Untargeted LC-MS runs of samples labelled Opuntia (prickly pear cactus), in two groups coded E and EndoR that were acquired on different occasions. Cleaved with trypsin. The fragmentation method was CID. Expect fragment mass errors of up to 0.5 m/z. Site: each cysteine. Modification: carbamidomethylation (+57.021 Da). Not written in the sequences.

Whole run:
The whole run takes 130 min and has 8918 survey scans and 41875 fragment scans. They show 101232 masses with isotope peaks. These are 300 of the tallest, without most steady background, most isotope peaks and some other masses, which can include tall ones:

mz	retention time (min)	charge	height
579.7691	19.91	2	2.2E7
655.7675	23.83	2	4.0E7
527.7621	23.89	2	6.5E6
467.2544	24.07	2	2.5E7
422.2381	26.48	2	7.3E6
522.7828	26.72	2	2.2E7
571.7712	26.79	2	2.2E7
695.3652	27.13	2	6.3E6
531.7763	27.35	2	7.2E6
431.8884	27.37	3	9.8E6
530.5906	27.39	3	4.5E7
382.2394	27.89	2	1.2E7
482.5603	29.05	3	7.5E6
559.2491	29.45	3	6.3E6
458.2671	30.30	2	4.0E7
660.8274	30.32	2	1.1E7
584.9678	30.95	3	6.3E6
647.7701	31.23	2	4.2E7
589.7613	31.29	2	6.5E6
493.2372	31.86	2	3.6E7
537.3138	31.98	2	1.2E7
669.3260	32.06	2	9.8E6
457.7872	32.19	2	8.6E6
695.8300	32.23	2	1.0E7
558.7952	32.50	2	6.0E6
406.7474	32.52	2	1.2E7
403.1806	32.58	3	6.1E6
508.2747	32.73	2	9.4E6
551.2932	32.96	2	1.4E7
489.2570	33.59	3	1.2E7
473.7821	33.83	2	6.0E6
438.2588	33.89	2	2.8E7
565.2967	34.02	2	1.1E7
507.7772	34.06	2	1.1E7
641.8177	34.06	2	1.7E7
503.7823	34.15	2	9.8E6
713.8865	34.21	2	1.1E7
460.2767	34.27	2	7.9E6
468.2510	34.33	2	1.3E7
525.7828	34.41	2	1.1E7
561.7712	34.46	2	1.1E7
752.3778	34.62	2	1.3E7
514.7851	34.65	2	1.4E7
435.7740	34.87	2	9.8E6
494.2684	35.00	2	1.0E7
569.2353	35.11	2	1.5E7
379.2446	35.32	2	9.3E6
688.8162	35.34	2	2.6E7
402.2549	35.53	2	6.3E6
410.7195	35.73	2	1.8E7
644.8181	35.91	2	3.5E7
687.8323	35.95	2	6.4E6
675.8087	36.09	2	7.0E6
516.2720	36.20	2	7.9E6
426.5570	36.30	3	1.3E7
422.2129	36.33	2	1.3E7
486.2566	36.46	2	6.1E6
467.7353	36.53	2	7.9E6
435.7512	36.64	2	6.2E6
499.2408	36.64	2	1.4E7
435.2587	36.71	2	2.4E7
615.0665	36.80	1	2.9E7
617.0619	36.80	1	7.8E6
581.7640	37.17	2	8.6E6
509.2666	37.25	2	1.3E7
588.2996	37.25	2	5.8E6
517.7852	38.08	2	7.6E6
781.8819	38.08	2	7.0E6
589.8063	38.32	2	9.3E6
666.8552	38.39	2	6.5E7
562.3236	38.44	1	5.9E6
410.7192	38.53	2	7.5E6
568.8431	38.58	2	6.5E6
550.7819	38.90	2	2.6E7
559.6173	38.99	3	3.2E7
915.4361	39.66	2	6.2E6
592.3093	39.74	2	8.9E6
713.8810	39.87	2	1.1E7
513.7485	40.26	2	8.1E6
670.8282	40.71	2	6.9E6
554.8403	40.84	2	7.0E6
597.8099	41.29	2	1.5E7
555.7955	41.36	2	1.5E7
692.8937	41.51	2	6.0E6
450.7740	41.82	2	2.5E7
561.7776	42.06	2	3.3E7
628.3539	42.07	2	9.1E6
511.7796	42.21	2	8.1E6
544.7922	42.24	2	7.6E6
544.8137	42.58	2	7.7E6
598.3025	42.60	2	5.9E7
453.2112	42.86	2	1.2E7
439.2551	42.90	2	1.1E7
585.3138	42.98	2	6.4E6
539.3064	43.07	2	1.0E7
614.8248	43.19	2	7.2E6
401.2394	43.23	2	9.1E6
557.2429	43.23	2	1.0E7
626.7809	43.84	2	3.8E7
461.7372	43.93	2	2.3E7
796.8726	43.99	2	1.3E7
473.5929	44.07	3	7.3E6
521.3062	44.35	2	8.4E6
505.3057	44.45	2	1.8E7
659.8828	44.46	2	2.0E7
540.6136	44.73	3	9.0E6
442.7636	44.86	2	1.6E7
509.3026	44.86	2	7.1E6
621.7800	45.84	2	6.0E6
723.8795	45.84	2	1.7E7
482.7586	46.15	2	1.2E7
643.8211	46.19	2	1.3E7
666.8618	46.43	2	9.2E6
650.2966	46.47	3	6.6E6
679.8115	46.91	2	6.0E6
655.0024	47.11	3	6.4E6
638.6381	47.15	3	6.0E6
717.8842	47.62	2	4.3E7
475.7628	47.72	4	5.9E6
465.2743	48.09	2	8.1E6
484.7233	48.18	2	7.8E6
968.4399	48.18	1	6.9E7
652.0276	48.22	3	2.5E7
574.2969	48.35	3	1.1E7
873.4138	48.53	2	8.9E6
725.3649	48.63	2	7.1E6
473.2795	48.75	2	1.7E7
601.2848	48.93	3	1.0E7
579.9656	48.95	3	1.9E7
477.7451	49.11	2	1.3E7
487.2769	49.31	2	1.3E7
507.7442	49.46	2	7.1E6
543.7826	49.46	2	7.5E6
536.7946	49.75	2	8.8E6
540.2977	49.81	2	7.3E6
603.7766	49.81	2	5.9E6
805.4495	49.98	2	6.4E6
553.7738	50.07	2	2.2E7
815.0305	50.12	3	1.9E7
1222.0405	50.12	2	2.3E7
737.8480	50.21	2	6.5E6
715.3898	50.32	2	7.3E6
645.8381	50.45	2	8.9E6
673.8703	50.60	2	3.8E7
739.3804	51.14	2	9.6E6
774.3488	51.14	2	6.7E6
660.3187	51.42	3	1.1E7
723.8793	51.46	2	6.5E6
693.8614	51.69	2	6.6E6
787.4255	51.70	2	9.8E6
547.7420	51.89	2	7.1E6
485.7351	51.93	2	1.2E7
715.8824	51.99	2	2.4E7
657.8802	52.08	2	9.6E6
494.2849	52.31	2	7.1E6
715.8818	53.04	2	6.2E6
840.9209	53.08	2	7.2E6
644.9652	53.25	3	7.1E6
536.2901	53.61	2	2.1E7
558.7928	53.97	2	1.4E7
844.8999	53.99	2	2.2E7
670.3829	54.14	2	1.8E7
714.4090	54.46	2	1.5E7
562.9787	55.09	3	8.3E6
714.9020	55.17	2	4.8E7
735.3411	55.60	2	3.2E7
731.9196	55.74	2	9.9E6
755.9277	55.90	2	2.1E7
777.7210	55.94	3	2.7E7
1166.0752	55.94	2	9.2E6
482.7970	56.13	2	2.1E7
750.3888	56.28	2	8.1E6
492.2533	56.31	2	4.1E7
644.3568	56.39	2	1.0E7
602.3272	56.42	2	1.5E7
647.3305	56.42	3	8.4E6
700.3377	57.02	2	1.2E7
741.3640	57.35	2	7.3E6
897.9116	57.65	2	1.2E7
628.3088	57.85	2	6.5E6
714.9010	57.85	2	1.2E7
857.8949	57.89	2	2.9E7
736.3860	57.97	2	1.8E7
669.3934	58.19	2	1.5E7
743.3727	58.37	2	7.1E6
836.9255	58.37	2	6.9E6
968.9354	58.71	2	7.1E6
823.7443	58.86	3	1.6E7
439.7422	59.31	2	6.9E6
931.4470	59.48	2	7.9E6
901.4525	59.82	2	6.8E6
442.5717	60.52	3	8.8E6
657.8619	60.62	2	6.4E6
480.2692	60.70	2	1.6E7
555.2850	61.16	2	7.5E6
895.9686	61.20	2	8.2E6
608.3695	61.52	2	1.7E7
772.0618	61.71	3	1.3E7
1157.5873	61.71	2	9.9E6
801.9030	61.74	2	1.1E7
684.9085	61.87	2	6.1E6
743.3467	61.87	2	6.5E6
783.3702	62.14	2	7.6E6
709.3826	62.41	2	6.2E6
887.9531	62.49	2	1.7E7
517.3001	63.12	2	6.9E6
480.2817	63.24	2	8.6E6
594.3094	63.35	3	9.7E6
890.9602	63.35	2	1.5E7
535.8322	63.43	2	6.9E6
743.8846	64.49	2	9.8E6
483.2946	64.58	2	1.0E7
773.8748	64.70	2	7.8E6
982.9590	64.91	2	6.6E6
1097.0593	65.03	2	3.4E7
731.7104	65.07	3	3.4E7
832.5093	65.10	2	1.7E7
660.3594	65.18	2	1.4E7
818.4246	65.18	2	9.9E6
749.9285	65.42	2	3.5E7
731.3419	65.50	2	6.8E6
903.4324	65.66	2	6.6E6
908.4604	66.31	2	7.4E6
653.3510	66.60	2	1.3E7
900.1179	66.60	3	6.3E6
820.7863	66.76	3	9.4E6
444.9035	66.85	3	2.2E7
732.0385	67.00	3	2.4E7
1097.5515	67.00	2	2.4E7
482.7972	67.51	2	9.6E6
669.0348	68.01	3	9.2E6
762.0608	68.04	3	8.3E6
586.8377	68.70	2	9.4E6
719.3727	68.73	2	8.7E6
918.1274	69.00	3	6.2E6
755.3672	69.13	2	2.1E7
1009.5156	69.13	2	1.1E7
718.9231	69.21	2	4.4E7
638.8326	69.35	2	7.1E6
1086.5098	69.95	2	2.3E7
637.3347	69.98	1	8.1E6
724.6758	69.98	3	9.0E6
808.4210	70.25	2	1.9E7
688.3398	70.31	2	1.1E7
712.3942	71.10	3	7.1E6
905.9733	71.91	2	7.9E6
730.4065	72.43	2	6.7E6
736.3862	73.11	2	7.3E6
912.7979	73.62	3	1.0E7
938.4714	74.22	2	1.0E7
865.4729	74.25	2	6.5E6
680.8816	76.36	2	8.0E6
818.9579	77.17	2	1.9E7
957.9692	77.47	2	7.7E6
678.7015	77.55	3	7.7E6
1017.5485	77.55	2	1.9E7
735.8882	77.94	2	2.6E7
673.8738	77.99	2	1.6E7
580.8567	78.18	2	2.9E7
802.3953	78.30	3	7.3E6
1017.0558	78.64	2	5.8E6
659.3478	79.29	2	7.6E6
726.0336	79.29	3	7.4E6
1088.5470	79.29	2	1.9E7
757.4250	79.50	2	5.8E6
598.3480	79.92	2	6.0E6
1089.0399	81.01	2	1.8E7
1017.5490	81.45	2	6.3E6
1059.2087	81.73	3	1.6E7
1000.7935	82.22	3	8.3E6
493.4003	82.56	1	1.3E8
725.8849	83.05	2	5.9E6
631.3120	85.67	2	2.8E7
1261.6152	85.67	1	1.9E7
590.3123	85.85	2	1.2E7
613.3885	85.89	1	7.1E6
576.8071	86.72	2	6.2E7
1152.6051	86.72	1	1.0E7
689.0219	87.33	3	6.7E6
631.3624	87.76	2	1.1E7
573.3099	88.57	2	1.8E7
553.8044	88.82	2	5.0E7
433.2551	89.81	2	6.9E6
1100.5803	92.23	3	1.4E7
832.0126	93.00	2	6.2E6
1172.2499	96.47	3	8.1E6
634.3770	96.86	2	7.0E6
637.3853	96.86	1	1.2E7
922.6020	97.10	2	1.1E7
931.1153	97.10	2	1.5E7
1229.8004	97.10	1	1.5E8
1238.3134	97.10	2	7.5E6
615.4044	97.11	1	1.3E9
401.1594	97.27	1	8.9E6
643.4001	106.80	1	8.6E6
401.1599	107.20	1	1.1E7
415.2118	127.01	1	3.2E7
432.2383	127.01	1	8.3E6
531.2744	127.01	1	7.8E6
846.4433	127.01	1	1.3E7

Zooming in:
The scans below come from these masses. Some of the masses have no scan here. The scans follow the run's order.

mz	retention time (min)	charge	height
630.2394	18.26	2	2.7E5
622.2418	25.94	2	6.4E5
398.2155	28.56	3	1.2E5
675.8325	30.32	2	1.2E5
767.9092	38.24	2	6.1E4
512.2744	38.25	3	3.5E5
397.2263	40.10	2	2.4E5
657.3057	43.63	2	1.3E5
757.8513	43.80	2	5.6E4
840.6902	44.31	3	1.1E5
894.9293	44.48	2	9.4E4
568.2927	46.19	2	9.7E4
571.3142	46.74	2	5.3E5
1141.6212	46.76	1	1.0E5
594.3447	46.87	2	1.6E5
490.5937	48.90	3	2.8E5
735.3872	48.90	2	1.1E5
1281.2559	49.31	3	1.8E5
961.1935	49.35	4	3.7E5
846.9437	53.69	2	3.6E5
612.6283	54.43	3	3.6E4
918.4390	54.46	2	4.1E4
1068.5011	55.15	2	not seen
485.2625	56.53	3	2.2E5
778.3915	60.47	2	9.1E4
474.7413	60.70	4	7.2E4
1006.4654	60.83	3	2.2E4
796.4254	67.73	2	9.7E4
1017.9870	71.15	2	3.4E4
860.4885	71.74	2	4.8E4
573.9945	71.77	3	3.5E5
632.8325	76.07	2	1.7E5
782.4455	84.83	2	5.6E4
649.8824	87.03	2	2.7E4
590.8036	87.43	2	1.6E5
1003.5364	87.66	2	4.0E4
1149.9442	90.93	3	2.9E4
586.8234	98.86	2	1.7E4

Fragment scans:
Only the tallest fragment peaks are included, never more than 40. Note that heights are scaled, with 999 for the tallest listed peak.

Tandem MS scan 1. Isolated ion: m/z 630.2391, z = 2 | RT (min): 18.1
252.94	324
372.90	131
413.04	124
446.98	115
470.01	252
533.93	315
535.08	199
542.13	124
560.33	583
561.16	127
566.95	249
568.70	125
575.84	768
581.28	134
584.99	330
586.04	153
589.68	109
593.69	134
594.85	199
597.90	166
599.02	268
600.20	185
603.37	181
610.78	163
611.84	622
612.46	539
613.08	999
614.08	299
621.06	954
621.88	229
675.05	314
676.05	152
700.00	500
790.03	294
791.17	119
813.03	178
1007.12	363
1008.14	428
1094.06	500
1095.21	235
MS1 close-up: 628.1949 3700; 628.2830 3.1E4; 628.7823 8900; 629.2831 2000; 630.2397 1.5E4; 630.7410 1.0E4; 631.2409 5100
Identified fragments: 252.94: y2; 413.04: y3; 446.98: b4; 470.01: y4; 542.13: b5-H2O; 560.33: b5; 561.16: b5 isotope; 566.95: y5-H2O; 584.99: y5; 586.04: y5 isotope; 621.06: precursor-H2O++; 675.05: b6; 676.05: b6 isotope; 700.00: y6; 790.03: b7; 791.17: b7 isotope; 813.03: y7; 1007.12: b9; 1094.06: b10; 1095.21: b10 isotope
Leading candidate: KCGTLDDGCSM[Oxidation]
Probability correct: 0.99

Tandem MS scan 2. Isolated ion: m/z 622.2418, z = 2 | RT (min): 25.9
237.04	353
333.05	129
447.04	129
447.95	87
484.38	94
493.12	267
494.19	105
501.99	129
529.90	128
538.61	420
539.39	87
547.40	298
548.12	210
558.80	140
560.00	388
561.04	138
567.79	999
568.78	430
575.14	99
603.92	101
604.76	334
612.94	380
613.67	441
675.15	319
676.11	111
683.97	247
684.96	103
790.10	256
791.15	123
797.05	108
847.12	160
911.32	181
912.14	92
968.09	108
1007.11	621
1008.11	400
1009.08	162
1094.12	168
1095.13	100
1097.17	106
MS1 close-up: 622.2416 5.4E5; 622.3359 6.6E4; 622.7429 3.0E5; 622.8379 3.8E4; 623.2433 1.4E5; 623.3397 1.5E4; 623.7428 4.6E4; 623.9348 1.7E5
Relative to scan 1, the neutral mass is about 15.99 Da lighter. The peaks in common include that scan's b4, b5, b6, b7, b9 and b10. Shifted by that mass: scan 1's y2 to 237.04, y6 to 683.97, y7 to 797.05.
Identified fragments: 237.04: y2; 447.04: b4; 560.00: b5; 561.04: b5 isotope; 612.94: precursor-H2O++; 675.15: b6; 676.11: b6 isotope; 683.97: y6; 684.96: y6 isotope; 790.10: b7; 791.15: b7 isotope; 797.05: y7; 847.12: b8; 1007.11: b9; 1008.11: b9 isotope; 1094.12: b10; 1095.13: b10 isotope; 1097.17: y10-H2O
Leading candidate: KCGTLDDGCSM
Probability correct: 0.99

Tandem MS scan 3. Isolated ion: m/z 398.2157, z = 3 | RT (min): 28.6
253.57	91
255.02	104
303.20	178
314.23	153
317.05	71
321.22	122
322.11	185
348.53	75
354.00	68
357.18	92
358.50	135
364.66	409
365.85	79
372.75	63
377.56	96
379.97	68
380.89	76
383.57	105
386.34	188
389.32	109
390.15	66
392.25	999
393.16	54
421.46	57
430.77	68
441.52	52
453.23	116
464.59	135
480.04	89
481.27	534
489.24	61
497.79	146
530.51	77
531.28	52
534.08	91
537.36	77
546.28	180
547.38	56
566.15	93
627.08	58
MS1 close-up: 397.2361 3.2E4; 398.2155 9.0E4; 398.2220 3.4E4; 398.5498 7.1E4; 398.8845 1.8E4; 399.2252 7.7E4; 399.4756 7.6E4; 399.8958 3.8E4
Identified fragments: 322.11: y5++; 364.66: y9+++; 372.75: y6++; 392.25: precursor-H2O+++; 441.52: y7++; 453.23: b8++; 497.79: y8++; 546.28: y4 or y9++
Leading candidate: TPLHTPEELR
Probability correct: 0.98

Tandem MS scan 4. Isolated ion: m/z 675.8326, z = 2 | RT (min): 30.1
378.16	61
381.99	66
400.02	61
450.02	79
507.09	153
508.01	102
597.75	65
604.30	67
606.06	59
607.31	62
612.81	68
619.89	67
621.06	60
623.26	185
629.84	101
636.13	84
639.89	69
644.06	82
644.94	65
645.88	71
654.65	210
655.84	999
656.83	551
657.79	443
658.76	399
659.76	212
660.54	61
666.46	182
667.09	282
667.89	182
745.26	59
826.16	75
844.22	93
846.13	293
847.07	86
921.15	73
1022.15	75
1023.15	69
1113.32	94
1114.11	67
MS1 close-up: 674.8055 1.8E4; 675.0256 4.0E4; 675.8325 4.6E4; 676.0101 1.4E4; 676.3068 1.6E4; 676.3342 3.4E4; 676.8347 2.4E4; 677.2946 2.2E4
Identified fragments: 378.16: y3; 507.09: y4; 606.06: y5; 645.88: b7; 666.46: precursor-H2O++; 745.26: b8; 826.16: b9-H2O; 844.22: b9; 921.15: y8; 1022.15: y9
Leading candidate: GTVATTDVVEACK
Probability correct: 0.90

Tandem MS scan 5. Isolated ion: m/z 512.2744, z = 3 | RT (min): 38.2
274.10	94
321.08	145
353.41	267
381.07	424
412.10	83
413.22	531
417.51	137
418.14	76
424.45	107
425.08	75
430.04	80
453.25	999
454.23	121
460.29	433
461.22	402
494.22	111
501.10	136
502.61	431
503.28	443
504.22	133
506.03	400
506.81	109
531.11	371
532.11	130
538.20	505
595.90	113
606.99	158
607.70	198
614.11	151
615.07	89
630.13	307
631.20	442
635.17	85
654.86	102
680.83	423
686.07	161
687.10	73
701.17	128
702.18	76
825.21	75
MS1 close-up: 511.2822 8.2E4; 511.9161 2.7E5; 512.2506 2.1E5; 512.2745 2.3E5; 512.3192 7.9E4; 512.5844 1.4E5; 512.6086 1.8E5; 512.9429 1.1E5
Identified fragments: 274.10: y2; 353.41: b7++; 417.51: b8++; 453.25: b9++; 460.29: y4; 502.61: b10++; 506.03: precursor-H2O+++; 531.11: y5; 532.11: y5 isotope; 538.20: b11++; 595.90: b12++; 630.13: y6; 631.20: b13++; 635.17: b6 or y13++; 680.83: b14++; 701.17: y7; 702.18: y7 isotope
Leading candidate: HQNIAAAQAVADAVR
Probability correct: 0.99

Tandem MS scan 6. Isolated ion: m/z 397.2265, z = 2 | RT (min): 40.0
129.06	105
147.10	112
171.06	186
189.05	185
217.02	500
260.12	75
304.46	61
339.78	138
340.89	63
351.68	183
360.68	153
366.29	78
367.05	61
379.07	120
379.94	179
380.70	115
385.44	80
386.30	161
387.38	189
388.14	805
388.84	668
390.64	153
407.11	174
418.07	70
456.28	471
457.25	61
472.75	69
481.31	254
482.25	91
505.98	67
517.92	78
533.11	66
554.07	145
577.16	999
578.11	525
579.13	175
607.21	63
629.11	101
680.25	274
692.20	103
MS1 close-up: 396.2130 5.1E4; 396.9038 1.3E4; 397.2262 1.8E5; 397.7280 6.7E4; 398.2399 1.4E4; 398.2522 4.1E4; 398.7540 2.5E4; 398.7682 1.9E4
Identified fragments: 129.06: y1-H2O; 147.10: y1; 189.05: a2; 217.02: b2; 260.12: y2; 388.14: precursor-H2O++; 407.11: y3; 577.16: y5; 629.11: b6-H2O; 692.20: y6
Leading candidate: TDGLFLK
Probability correct: 0.70
Could also be: anything else 0.30

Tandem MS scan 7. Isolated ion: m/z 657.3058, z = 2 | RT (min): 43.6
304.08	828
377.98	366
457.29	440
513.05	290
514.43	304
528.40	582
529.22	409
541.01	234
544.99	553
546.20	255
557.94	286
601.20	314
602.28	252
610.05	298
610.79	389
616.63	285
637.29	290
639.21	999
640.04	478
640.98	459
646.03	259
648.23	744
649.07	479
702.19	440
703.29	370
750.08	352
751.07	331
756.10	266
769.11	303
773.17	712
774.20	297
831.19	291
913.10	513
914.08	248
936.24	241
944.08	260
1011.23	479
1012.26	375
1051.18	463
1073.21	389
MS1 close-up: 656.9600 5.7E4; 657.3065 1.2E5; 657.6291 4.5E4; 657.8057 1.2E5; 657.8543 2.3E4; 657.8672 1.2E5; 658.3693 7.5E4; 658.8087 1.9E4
Identified fragments: 377.98: b3; 513.05: a4; 541.01: b4; 544.99: y5; 648.23: precursor-H2O++; 756.10: y7-NH3; 769.11: b6; 773.17: y7; 774.20: y7 isotope; 936.24: y8; 1051.18: y9
Leading candidate: FDDYDLNNVAK
Probability correct: 0.90

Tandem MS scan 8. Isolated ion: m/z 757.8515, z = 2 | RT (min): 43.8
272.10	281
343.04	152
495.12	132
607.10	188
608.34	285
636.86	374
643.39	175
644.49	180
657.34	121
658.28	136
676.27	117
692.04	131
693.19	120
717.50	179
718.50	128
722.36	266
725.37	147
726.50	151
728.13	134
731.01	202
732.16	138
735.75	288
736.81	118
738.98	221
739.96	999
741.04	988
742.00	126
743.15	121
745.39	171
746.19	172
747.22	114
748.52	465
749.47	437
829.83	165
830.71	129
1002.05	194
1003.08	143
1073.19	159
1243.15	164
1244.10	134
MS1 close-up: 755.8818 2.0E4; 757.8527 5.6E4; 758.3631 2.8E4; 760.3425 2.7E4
Identified fragments: 272.10: y2; 343.04: y3; 495.12: b5-H2O; 636.86: y11++; 676.27: b6; 692.04: y6; 748.52: precursor-H2O++; 1002.05: y8; 1003.08: y8 isotope; 1073.19: y9; 1243.15: b11; 1244.10: b11 isotope
Leading candidate: EIAQAYM[Oxidation]DSFAPR
Probability correct: 0.99

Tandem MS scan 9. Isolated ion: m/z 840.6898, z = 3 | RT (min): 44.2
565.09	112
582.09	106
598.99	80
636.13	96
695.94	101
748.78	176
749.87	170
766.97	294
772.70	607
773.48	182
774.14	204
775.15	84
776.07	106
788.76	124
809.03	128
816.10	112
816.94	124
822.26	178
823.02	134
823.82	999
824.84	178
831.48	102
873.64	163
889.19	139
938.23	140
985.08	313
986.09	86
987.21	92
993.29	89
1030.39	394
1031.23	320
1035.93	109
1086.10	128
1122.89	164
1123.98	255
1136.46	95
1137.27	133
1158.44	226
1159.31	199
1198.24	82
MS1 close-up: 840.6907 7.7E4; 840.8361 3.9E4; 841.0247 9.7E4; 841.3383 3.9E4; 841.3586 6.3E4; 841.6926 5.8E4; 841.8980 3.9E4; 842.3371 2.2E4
Identified fragments: 772.70: y20+++; 788.76: b14++; 816.10: y13++; 938.23: y15++; 1030.39: y17++; 1122.89: y19++; 1137.27: b20++; 1158.44: y20++
Leading candidate: GFAGQGQEDCHCTQGIYTFDTK
Probability correct: 0.90

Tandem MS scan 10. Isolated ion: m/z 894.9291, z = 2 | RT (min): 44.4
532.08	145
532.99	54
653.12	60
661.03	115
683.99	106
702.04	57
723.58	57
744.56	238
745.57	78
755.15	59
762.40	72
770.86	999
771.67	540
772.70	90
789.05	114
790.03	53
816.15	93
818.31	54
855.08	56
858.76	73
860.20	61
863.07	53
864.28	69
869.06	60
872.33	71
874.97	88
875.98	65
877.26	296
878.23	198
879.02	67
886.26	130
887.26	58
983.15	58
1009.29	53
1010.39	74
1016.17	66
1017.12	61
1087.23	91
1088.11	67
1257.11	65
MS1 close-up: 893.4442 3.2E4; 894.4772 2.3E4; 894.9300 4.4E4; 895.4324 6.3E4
Identified fragments: 532.08: y5; 532.99: y5 isotope; 661.03: y6; 683.99: b6-H2O; 702.04: b6; 755.15: b7-H2O; 770.86: y14++; 789.05: y7; 790.03: y7 isotope; 869.06: b8-H2O; 983.15: b9-NH3; 1016.17: y9; 1087.23: y10; 1088.11: y10 isotope
Leading candidate: FTPQEVANLQEGGNER
Probability correct: 0.90

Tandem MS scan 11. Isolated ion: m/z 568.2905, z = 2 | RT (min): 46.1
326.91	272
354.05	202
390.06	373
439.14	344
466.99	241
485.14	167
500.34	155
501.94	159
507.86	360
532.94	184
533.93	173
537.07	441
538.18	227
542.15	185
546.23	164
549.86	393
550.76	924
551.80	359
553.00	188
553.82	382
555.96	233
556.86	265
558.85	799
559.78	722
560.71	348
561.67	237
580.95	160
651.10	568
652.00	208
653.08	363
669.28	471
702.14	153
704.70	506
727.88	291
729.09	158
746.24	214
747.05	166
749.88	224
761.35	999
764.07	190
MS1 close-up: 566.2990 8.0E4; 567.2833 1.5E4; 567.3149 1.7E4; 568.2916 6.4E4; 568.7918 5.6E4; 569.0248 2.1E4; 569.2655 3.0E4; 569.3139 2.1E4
Identified fragments: 354.05: b3-H2O; 390.06: y3; 439.14: y7++; 485.14: b4; 537.07: y4; 558.85: precursor-H2O++; 651.10: y5; 652.00: y5 isotope; 746.24: b6; 764.07: y6
Leading candidate: EELLNFSQR
Probability correct: 0.99

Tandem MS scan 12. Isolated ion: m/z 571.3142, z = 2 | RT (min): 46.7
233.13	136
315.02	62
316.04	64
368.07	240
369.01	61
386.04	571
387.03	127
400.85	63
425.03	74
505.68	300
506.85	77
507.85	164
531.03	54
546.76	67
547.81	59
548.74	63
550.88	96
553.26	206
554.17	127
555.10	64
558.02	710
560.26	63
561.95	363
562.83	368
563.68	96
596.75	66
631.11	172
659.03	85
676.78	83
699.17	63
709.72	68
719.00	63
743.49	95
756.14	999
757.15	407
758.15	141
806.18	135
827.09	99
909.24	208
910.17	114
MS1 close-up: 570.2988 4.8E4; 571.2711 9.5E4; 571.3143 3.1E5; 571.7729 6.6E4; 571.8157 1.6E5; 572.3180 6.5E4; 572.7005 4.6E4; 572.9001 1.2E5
Identified fragments: 233.13: y2; 315.02: b4; 368.07: b5-H2O; 369.01: b5-H2O isotope; 386.04: b5; 387.03: b5 isotope; 531.03: y5; 561.95: precursor-H2O++; 659.03: y6; 756.14: y7; 757.15: y7 isotope; 827.09: y8; 909.24: b10; 910.17: b10 isotope
Leading candidate: TAAAAPQQGLTI
Probability correct: 0.90

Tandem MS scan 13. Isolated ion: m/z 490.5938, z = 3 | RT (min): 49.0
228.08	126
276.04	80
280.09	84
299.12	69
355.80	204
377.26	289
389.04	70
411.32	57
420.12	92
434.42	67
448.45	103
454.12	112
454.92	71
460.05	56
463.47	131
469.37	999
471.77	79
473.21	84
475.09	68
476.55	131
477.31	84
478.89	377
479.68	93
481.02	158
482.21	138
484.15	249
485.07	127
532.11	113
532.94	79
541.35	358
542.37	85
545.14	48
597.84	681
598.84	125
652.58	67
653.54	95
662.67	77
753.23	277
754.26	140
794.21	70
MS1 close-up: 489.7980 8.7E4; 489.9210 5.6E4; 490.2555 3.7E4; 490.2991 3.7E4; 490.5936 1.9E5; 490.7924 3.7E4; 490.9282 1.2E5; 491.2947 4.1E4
Identified fragments: 299.12: y5++; 355.80: y6++; 411.32: y7-H2O++; 420.12: y7++; 541.35: y9++ or b9++; 597.84: y10++ or b10++
Leading candidate: M[Oxidation]QLEIELHALEK
Probability correct: 0.85
Could also be: M[Oxidation]QLEIEIHALEK 0.15
The sequence fits with Ile and with Leu.

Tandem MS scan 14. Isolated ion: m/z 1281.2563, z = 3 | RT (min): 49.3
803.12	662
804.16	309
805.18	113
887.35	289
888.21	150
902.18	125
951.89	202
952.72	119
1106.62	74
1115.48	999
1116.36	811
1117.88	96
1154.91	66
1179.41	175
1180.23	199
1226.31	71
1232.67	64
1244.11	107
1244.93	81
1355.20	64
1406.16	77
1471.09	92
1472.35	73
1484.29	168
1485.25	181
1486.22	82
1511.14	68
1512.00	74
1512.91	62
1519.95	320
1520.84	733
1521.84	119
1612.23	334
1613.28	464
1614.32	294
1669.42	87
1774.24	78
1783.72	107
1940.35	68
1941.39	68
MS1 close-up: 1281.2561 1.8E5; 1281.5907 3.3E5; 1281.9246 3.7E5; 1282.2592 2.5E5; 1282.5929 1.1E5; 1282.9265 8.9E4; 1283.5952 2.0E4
Identified fragments: 803.12: y7; 804.16: y7 isotope; 887.35: y17++; 902.18: y8; 951.89: y18++; 1115.48: y21++; 1154.91: b22++; 1179.41: y22++; 1244.11: y23++; 1406.16: b27++; 1471.09: b28++; 1472.35: y27++; 1484.29: b14; 1485.25: b14 isotope; 1511.14: b29-H2O++; 1519.95: b29++; 1613.28: y30-H2O++; 1774.24: b34-H2O++; 1783.72: b34++
Leading candidate: AVVEEAVEAKEEAEQPTEEPAAEEASSEVPAEKTEE
Probability correct: 0.90

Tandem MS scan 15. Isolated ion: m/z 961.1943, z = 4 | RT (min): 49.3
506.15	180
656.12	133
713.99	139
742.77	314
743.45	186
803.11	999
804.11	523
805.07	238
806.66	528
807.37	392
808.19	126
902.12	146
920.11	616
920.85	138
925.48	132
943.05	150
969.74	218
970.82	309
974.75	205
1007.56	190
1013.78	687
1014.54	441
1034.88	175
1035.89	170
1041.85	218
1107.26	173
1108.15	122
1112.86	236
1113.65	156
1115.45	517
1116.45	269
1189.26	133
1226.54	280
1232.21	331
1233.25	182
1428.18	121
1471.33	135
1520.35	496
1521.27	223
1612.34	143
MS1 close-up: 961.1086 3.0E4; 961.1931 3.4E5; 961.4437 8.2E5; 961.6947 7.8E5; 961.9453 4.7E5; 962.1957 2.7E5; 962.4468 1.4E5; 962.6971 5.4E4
Identified fragments: 506.15: y4; 742.77: b14++; 807.37: b15++; 943.05: y18-H2O++; 970.82: b18++; 1007.56: y19-H2O++; 1034.88: b19++; 1115.45: y21++; 1189.26: b34+++; 1232.21: b35+++; 1520.35: b29++
Leading candidate: AVVEEAVEAKEEAEQPTEEPAAEEASSEVPAEKTEE
Probability correct: 0.90

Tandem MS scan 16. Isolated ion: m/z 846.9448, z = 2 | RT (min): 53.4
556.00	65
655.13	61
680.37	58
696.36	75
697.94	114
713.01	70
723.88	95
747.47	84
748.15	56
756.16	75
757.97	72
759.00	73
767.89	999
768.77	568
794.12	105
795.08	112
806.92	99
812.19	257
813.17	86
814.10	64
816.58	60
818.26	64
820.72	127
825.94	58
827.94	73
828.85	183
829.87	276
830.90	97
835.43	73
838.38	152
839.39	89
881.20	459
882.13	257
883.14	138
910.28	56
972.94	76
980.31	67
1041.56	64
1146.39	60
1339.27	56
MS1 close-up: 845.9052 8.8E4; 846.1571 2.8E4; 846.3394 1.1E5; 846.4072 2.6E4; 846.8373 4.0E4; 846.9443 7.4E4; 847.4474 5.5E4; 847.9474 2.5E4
Identified fragments: 696.36: b7-NH3; 767.89: y15++; 812.19: b8; 813.17: b8 isotope; 881.20: y9; 882.13: y9 isotope
Leading candidate: SAPVNEDVPPLLEAGGK
Probability correct: 0.60
Could also be: anything else 0.40

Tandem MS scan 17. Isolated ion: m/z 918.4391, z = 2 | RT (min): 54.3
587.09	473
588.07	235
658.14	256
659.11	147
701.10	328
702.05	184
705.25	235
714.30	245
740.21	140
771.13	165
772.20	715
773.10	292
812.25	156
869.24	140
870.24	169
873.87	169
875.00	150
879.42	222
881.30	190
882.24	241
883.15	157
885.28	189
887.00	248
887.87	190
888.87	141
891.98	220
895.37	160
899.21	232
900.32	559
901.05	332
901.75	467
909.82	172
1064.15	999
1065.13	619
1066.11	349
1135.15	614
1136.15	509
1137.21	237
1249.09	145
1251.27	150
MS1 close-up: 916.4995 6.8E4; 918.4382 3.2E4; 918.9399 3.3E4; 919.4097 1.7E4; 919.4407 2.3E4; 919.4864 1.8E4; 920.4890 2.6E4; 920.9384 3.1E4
Identified fragments: 588.07: b5; 701.10: b6; 702.05: b6 isotope; 772.20: b7; 773.10: b7 isotope; 869.24: b8; 1064.15: y9; 1065.13: y9 isotope; 1135.15: y10; 1136.15: y10 isotope
Leading candidate: M[Oxidation]VVELIAPVACEEGM[Oxidation]R
Probability correct: 0.90

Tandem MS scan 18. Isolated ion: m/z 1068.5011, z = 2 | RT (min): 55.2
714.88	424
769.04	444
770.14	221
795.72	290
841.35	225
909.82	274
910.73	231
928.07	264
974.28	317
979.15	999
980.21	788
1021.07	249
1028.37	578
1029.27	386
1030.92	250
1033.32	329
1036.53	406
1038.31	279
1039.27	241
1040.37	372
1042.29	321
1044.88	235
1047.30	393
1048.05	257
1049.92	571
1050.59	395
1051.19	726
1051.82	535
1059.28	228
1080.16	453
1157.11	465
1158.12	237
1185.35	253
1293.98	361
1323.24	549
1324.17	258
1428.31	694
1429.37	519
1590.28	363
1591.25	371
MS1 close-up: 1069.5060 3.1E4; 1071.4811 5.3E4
Identified fragments: 769.04: y7; 770.14: y7 isotope; 795.72: y15++; 909.82: y17++; 928.07: b9; 974.28: y18++; 979.15: y9; 980.21: y9 isotope; 1059.28: precursor-H2O++; 1080.16: y10; 1157.11: b11; 1158.12: b11 isotope; 1323.24: y12; 1324.17: y12 isotope; 1590.28: y15; 1591.25: y15 isotope
Leading candidate: STEIDGPIDQTPLSYDAEGK
Probability correct: 0.90

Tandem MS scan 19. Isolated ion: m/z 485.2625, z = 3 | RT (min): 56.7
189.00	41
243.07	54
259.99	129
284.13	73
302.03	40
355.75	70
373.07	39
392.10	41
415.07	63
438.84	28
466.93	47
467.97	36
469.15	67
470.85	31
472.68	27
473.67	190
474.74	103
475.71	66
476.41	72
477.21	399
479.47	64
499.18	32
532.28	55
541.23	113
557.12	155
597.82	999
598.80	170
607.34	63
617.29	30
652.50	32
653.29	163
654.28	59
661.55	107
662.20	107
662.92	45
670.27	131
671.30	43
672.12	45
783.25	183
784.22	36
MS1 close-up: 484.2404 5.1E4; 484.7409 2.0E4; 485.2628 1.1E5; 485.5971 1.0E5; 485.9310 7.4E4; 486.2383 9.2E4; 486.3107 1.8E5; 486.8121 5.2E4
Identified fragments: 243.07: b2-NH3; 259.99: b2; 477.21: y8++; 541.23: y9++; 597.82: y10++; 653.29: y11-H2O++ or y11-NH3++; 662.20: y11++
Leading candidate: MQLEIELHALEK
Probability correct: 0.85
Could also be: MQLEIEIHALEK 0.15
The sequence fits with Ile and with Leu.

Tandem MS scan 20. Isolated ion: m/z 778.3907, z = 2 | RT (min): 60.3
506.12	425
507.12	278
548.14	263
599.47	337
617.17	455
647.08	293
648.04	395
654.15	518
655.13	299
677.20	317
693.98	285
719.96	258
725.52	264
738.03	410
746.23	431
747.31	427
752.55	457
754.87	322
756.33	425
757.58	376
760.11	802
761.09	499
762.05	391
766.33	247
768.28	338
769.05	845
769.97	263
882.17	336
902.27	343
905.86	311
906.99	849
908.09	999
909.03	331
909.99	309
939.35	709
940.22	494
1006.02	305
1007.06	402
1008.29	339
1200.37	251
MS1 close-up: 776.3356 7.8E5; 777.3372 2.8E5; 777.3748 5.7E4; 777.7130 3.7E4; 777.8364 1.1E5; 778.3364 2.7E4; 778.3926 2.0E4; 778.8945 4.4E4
Identified fragments: 617.17: b5; 654.15: y5; 769.05: precursor-H2O++; 882.17: y7; 902.27: b8; 939.35: y8; 940.22: y8 isotope; 1200.37: b11-H2O
Leading candidate: DQIFIGDISTQYR
Probability correct: 0.90

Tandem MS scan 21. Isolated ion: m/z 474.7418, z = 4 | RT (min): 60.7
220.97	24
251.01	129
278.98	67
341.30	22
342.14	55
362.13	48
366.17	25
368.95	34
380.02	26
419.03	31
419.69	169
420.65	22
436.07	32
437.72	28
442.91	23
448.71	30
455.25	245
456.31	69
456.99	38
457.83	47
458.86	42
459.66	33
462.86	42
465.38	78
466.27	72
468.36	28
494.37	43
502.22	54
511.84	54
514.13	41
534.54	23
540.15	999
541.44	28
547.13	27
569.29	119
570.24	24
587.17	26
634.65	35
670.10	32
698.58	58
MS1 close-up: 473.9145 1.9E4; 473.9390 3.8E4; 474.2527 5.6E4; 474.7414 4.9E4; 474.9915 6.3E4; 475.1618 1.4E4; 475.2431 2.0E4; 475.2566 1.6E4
Identified fragments: 251.01: a2; 278.98: b2; 419.69: y8++; 455.25: y9++; 511.84: y10++; 540.15: y15+++; 569.29: y11++
Leading candidate: DYIHVMDLADGHVAALR
Probability correct: 0.99

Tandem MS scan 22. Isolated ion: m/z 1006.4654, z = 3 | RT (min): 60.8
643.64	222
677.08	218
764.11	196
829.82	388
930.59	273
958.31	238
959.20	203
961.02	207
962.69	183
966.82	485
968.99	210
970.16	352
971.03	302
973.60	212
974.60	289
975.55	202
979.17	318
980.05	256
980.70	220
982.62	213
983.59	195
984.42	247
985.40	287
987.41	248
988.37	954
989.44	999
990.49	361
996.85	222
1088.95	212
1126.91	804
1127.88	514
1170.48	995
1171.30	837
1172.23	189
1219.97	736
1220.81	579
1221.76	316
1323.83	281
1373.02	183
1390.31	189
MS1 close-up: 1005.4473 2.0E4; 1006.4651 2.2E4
Identified fragments: 643.64: y16+++; 987.41: y25+++; 1126.91: y19++; 1170.48: y20++; 1219.97: y21++
Leading candidate: GYEEVVSPNIYNM[Oxidation]QLWETSGHAANYK at M+1
Probability correct: 0.60
Could also be: anything else 0.40

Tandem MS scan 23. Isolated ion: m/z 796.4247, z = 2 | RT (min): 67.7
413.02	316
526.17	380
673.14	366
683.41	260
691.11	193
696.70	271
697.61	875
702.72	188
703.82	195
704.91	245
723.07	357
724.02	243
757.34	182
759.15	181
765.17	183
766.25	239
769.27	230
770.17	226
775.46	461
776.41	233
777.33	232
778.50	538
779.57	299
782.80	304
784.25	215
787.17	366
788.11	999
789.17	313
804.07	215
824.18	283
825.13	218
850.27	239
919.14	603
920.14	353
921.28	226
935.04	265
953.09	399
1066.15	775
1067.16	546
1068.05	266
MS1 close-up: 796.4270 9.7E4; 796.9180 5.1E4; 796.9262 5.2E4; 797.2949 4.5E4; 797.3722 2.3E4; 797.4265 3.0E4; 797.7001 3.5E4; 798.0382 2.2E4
Identified fragments: 526.17: b5; 673.14: b6; 683.41: y12++; 691.11: y6; 787.17: precursor-H2O++; 788.11: y7; 789.17: y7 isotope; 804.07: b7; 919.14: y8; 920.14: y8 isotope; 1066.15: y9; 1067.16: y9 isotope
Leading candidate: LLVAEFMPNETLSK
Probability correct: 0.90

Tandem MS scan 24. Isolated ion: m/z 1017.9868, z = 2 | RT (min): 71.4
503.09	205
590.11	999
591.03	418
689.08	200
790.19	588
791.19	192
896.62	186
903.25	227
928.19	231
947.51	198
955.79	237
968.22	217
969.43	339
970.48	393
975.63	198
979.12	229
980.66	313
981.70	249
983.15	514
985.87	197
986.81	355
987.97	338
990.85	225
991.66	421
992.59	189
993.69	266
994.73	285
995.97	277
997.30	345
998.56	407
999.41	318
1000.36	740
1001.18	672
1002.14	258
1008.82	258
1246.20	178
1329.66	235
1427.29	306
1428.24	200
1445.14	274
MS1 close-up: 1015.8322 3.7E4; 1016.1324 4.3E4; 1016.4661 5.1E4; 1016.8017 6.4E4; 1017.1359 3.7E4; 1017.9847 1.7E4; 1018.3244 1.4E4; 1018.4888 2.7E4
Identified fragments: 503.09: y4; 590.11: y5; 591.03: y5 isotope; 790.19: y7; 791.19: y7 isotope; 903.25: y8; 1008.82: precursor-H2O++
Leading candidate: DELLESGMADALTVSAEQR
Probability correct: 0.90

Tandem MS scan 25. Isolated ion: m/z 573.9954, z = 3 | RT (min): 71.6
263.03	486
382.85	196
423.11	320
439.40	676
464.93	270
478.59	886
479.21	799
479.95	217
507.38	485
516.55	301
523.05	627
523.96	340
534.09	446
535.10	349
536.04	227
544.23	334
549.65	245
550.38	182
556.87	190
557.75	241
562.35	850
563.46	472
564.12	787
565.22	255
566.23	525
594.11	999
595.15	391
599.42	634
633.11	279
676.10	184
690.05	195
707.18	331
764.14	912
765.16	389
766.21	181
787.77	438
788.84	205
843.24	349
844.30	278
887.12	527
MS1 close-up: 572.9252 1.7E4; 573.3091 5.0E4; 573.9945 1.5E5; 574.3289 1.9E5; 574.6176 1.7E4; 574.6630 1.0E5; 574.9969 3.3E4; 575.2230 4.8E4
Identified fragments: 382.85: y7++; 439.40: y8++; 478.59: b8++; 507.38: b9++; 523.05: y4; 544.23: y10++; 564.12: b10++; 594.11: y5; 595.15: y5 isotope; 599.42: b11++; 633.11: b5; 707.18: y6; 764.14: y7; 765.16: y7 isotope; 787.77: b14++; 843.24: b7
Leading candidate: VKEYLPILGLADFNK
Probability correct: 0.98

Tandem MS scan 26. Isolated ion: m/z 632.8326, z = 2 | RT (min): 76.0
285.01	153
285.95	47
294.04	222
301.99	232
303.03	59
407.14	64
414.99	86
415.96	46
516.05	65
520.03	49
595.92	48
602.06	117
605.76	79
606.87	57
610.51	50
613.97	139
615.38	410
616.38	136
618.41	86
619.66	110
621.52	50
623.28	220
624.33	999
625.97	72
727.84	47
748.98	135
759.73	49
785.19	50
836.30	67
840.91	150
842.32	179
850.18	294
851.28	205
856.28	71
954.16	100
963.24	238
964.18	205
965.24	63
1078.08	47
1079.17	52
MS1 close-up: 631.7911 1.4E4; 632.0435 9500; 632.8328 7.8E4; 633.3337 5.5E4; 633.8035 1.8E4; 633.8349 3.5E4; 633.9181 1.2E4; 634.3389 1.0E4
Identified fragments: 294.04: y2; 301.99: b2; 407.14: y3; 414.99: b3; 516.05: b4; 520.03: y4; 850.18: y7; 851.28: y7 isotope; 954.16: b8-NH3; 963.24: y8
Leading candidate: WDLTDNLIFK
Probability correct: 0.99

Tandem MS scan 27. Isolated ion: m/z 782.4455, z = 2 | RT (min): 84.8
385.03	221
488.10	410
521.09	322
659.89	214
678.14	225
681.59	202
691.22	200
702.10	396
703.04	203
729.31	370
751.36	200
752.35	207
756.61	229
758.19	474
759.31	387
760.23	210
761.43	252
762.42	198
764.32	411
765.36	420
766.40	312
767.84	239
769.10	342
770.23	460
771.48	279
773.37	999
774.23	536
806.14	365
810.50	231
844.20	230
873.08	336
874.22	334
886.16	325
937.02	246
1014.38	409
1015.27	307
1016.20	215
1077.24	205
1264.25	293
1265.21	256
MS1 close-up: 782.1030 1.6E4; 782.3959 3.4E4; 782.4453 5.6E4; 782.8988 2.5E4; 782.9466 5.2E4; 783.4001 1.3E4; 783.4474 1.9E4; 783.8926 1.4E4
Identified fragments: 488.10: y4; 678.14: b7; 681.59: y13++; 702.10: y6; 703.04: y6 isotope; 844.20: b9-H2O; 886.16: y8; 1014.38: y10; 1015.27: y10 isotope
Leading candidate: MATFVGAIAITDLIK
Probability correct: 0.90

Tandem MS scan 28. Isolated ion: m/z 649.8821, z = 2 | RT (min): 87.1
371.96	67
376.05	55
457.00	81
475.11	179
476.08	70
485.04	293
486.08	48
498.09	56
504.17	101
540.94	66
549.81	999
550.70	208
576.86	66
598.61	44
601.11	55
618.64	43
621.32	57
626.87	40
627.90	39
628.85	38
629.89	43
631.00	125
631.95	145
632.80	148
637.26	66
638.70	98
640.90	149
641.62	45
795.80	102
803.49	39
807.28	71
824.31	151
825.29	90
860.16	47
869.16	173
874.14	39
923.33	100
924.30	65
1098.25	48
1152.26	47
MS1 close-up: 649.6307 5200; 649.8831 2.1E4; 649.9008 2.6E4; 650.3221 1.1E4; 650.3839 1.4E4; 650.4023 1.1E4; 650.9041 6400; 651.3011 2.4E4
Identified fragments: 376.05: y3; 457.00: y4-H2O; 475.11: y4; 476.08: y4 isotope; 637.26: b6-NH3; 640.90: precursor-H2O++; 807.28: b8-NH3; 824.31: b8; 825.29: b8 isotope; 923.33: b9; 924.30: b9 isotope
Leading candidate: LILSNLGIVDLE
Probability correct: 0.50
Could also be: anything else 0.50

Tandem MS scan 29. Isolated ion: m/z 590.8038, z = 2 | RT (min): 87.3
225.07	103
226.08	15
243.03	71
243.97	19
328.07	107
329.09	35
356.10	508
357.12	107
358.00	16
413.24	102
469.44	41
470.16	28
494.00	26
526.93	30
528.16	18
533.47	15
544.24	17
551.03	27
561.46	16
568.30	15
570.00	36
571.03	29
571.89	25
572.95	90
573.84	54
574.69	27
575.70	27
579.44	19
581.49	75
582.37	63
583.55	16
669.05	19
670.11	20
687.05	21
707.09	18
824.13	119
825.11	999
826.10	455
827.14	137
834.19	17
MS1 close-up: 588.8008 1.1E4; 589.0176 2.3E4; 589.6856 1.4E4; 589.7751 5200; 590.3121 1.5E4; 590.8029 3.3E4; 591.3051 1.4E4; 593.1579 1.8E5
Identified fragments: 225.07: b2-H2O; 243.03: b2; 328.07: a3; 356.10: b3; 357.12: b3 isotope; 413.24: y7++; 494.00: y4; 687.05: b6; 825.11: y7; 826.10: y7 isotope
Leading candidate: [Acetyl]-SLIPSFFDGR
Probability correct: 0.90

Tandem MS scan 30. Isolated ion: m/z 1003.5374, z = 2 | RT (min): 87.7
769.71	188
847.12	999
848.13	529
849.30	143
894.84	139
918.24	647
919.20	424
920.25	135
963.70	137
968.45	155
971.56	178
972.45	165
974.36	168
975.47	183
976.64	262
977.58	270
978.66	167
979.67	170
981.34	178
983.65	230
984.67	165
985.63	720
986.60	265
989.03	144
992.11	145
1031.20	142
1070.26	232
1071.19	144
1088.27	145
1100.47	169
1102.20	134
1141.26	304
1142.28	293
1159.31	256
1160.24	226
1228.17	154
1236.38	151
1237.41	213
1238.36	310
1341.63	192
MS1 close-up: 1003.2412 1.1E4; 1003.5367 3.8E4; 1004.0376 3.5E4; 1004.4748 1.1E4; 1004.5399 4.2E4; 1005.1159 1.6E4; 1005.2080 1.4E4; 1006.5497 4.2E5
Identified fragments: 847.12: y8; 848.13: y8 isotope; 918.24: y9; 919.20: y9 isotope; 975.47: b10; 1031.20: y10; 1088.27: b11; 1102.20: y11; 1159.31: b12; 1160.24: b12 isotope
Leading candidate: TTLTAALTMALAPFGNSTPK
Probability correct: 0.60
Could also be: anything else 0.40

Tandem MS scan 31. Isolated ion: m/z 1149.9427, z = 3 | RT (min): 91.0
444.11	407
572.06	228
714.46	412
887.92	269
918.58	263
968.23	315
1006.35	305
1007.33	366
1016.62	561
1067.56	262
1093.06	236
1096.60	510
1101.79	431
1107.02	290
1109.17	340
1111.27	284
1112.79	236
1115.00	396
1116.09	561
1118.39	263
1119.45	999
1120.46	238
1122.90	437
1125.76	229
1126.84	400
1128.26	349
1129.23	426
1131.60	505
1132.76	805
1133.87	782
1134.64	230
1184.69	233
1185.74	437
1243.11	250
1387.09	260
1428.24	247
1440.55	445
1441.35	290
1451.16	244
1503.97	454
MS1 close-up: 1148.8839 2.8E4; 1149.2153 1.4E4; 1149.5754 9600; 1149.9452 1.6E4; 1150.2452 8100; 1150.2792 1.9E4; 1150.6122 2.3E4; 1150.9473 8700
Identified fragments: 714.46: y13++; 887.92: b17-H2O++; 1006.35: y19++; 1107.02: b21-H2O++; 1116.09: b21++
Leading candidate: TLANQPEVLLLDEPTSALDPISTQNIEDALVK
Probability correct: 0.45
Could also be: anything else 0.55

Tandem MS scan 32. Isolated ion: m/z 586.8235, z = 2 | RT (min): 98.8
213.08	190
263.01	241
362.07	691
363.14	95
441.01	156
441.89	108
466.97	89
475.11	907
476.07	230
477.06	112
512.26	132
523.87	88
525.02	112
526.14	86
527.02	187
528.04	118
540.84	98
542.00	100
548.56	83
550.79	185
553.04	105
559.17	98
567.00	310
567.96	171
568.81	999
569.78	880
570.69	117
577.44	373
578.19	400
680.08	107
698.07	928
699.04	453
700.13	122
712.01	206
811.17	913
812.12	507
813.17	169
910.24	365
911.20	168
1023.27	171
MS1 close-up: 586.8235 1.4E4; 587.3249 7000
Identified fragments: 263.01: y2; 362.07: y3; 363.14: y3 isotope; 475.11: y4; 476.07: y4 isotope; 567.00: b5-H2O; 577.44: precursor-H2O++; 680.08: b6-H2O; 698.07: b6; 699.04: b6 isotope; 811.17: b7; 812.12: b7 isotope; 910.24: b8; 911.20: b8 isotope; 1023.27: b9
Leading candidate: AETPWLIVLM
Probability correct: 0.70
Could also be: anything else 0.30

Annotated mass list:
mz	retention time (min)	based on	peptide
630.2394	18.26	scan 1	KCGTLDDGCSM[Oxidation]
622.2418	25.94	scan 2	KCGTLDDGCSM
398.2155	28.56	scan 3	TPLHTPEELR
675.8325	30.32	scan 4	GTVATTDVVEACK
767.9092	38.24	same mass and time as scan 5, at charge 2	HQNIAAAQAVADAVR
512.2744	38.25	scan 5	HQNIAAAQAVADAVR
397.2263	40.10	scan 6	TDGLFLK (uncertain)
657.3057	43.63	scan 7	FDDYDLNNVAK
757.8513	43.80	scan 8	EIAQAYM[Oxidation]DSFAPR
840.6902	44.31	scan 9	GFAGQGQEDCHCTQGIYTFDTK
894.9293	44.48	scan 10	FTPQEVANLQEGGNER
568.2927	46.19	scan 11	EELLNFSQR
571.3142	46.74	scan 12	TAAAAPQQGLTI
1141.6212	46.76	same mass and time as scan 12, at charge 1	TAAAAPQQGLTI
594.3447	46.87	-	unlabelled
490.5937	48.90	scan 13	M[Oxidation]QLEIELHALEK
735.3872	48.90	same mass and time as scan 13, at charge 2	M[Oxidation]QLEIELHALEK
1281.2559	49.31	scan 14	AVVEEAVEAKEEAEQPTEEPAAEEASSEVPAEKTEE
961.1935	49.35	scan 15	AVVEEAVEAKEEAEQPTEEPAAEEASSEVPAEKTEE
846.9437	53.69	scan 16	SAPVNEDVPPLLEAGGK (uncertain)
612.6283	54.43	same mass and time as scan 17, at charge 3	M[Oxidation]VVELIAPVACEEGM[Oxidation]R
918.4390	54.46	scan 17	M[Oxidation]VVELIAPVACEEGM[Oxidation]R
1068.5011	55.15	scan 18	STEIDGPIDQTPLSYDAEGK
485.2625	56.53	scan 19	MQLEIELHALEK
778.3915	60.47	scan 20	DQIFIGDISTQYR
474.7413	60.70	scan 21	DYIHVMDLADGHVAALR
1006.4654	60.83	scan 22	GYEEVVSPNIYNM[Oxidation]QLWETSGHAANYK at M+1 (uncertain)
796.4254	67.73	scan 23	LLVAEFMPNETLSK
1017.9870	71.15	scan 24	DELLESGMADALTVSAEQR
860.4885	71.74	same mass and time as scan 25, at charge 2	VKEYLPILGLADFNK
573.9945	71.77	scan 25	VKEYLPILGLADFNK
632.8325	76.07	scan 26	WDLTDNLIFK
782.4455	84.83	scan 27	MATFVGAIAITDLIK
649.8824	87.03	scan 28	LILSNLGIVDLE (only a guess)
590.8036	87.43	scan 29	[Acetyl]-SLIPSFFDGR
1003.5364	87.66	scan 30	TTLTAALTMALAPFGNSTPK (uncertain)
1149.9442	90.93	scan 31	TLANQPEVLLLDEPTSALDPISTQNIEDALVK (only a guess)
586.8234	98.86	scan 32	AETPWLIVLM (uncertain)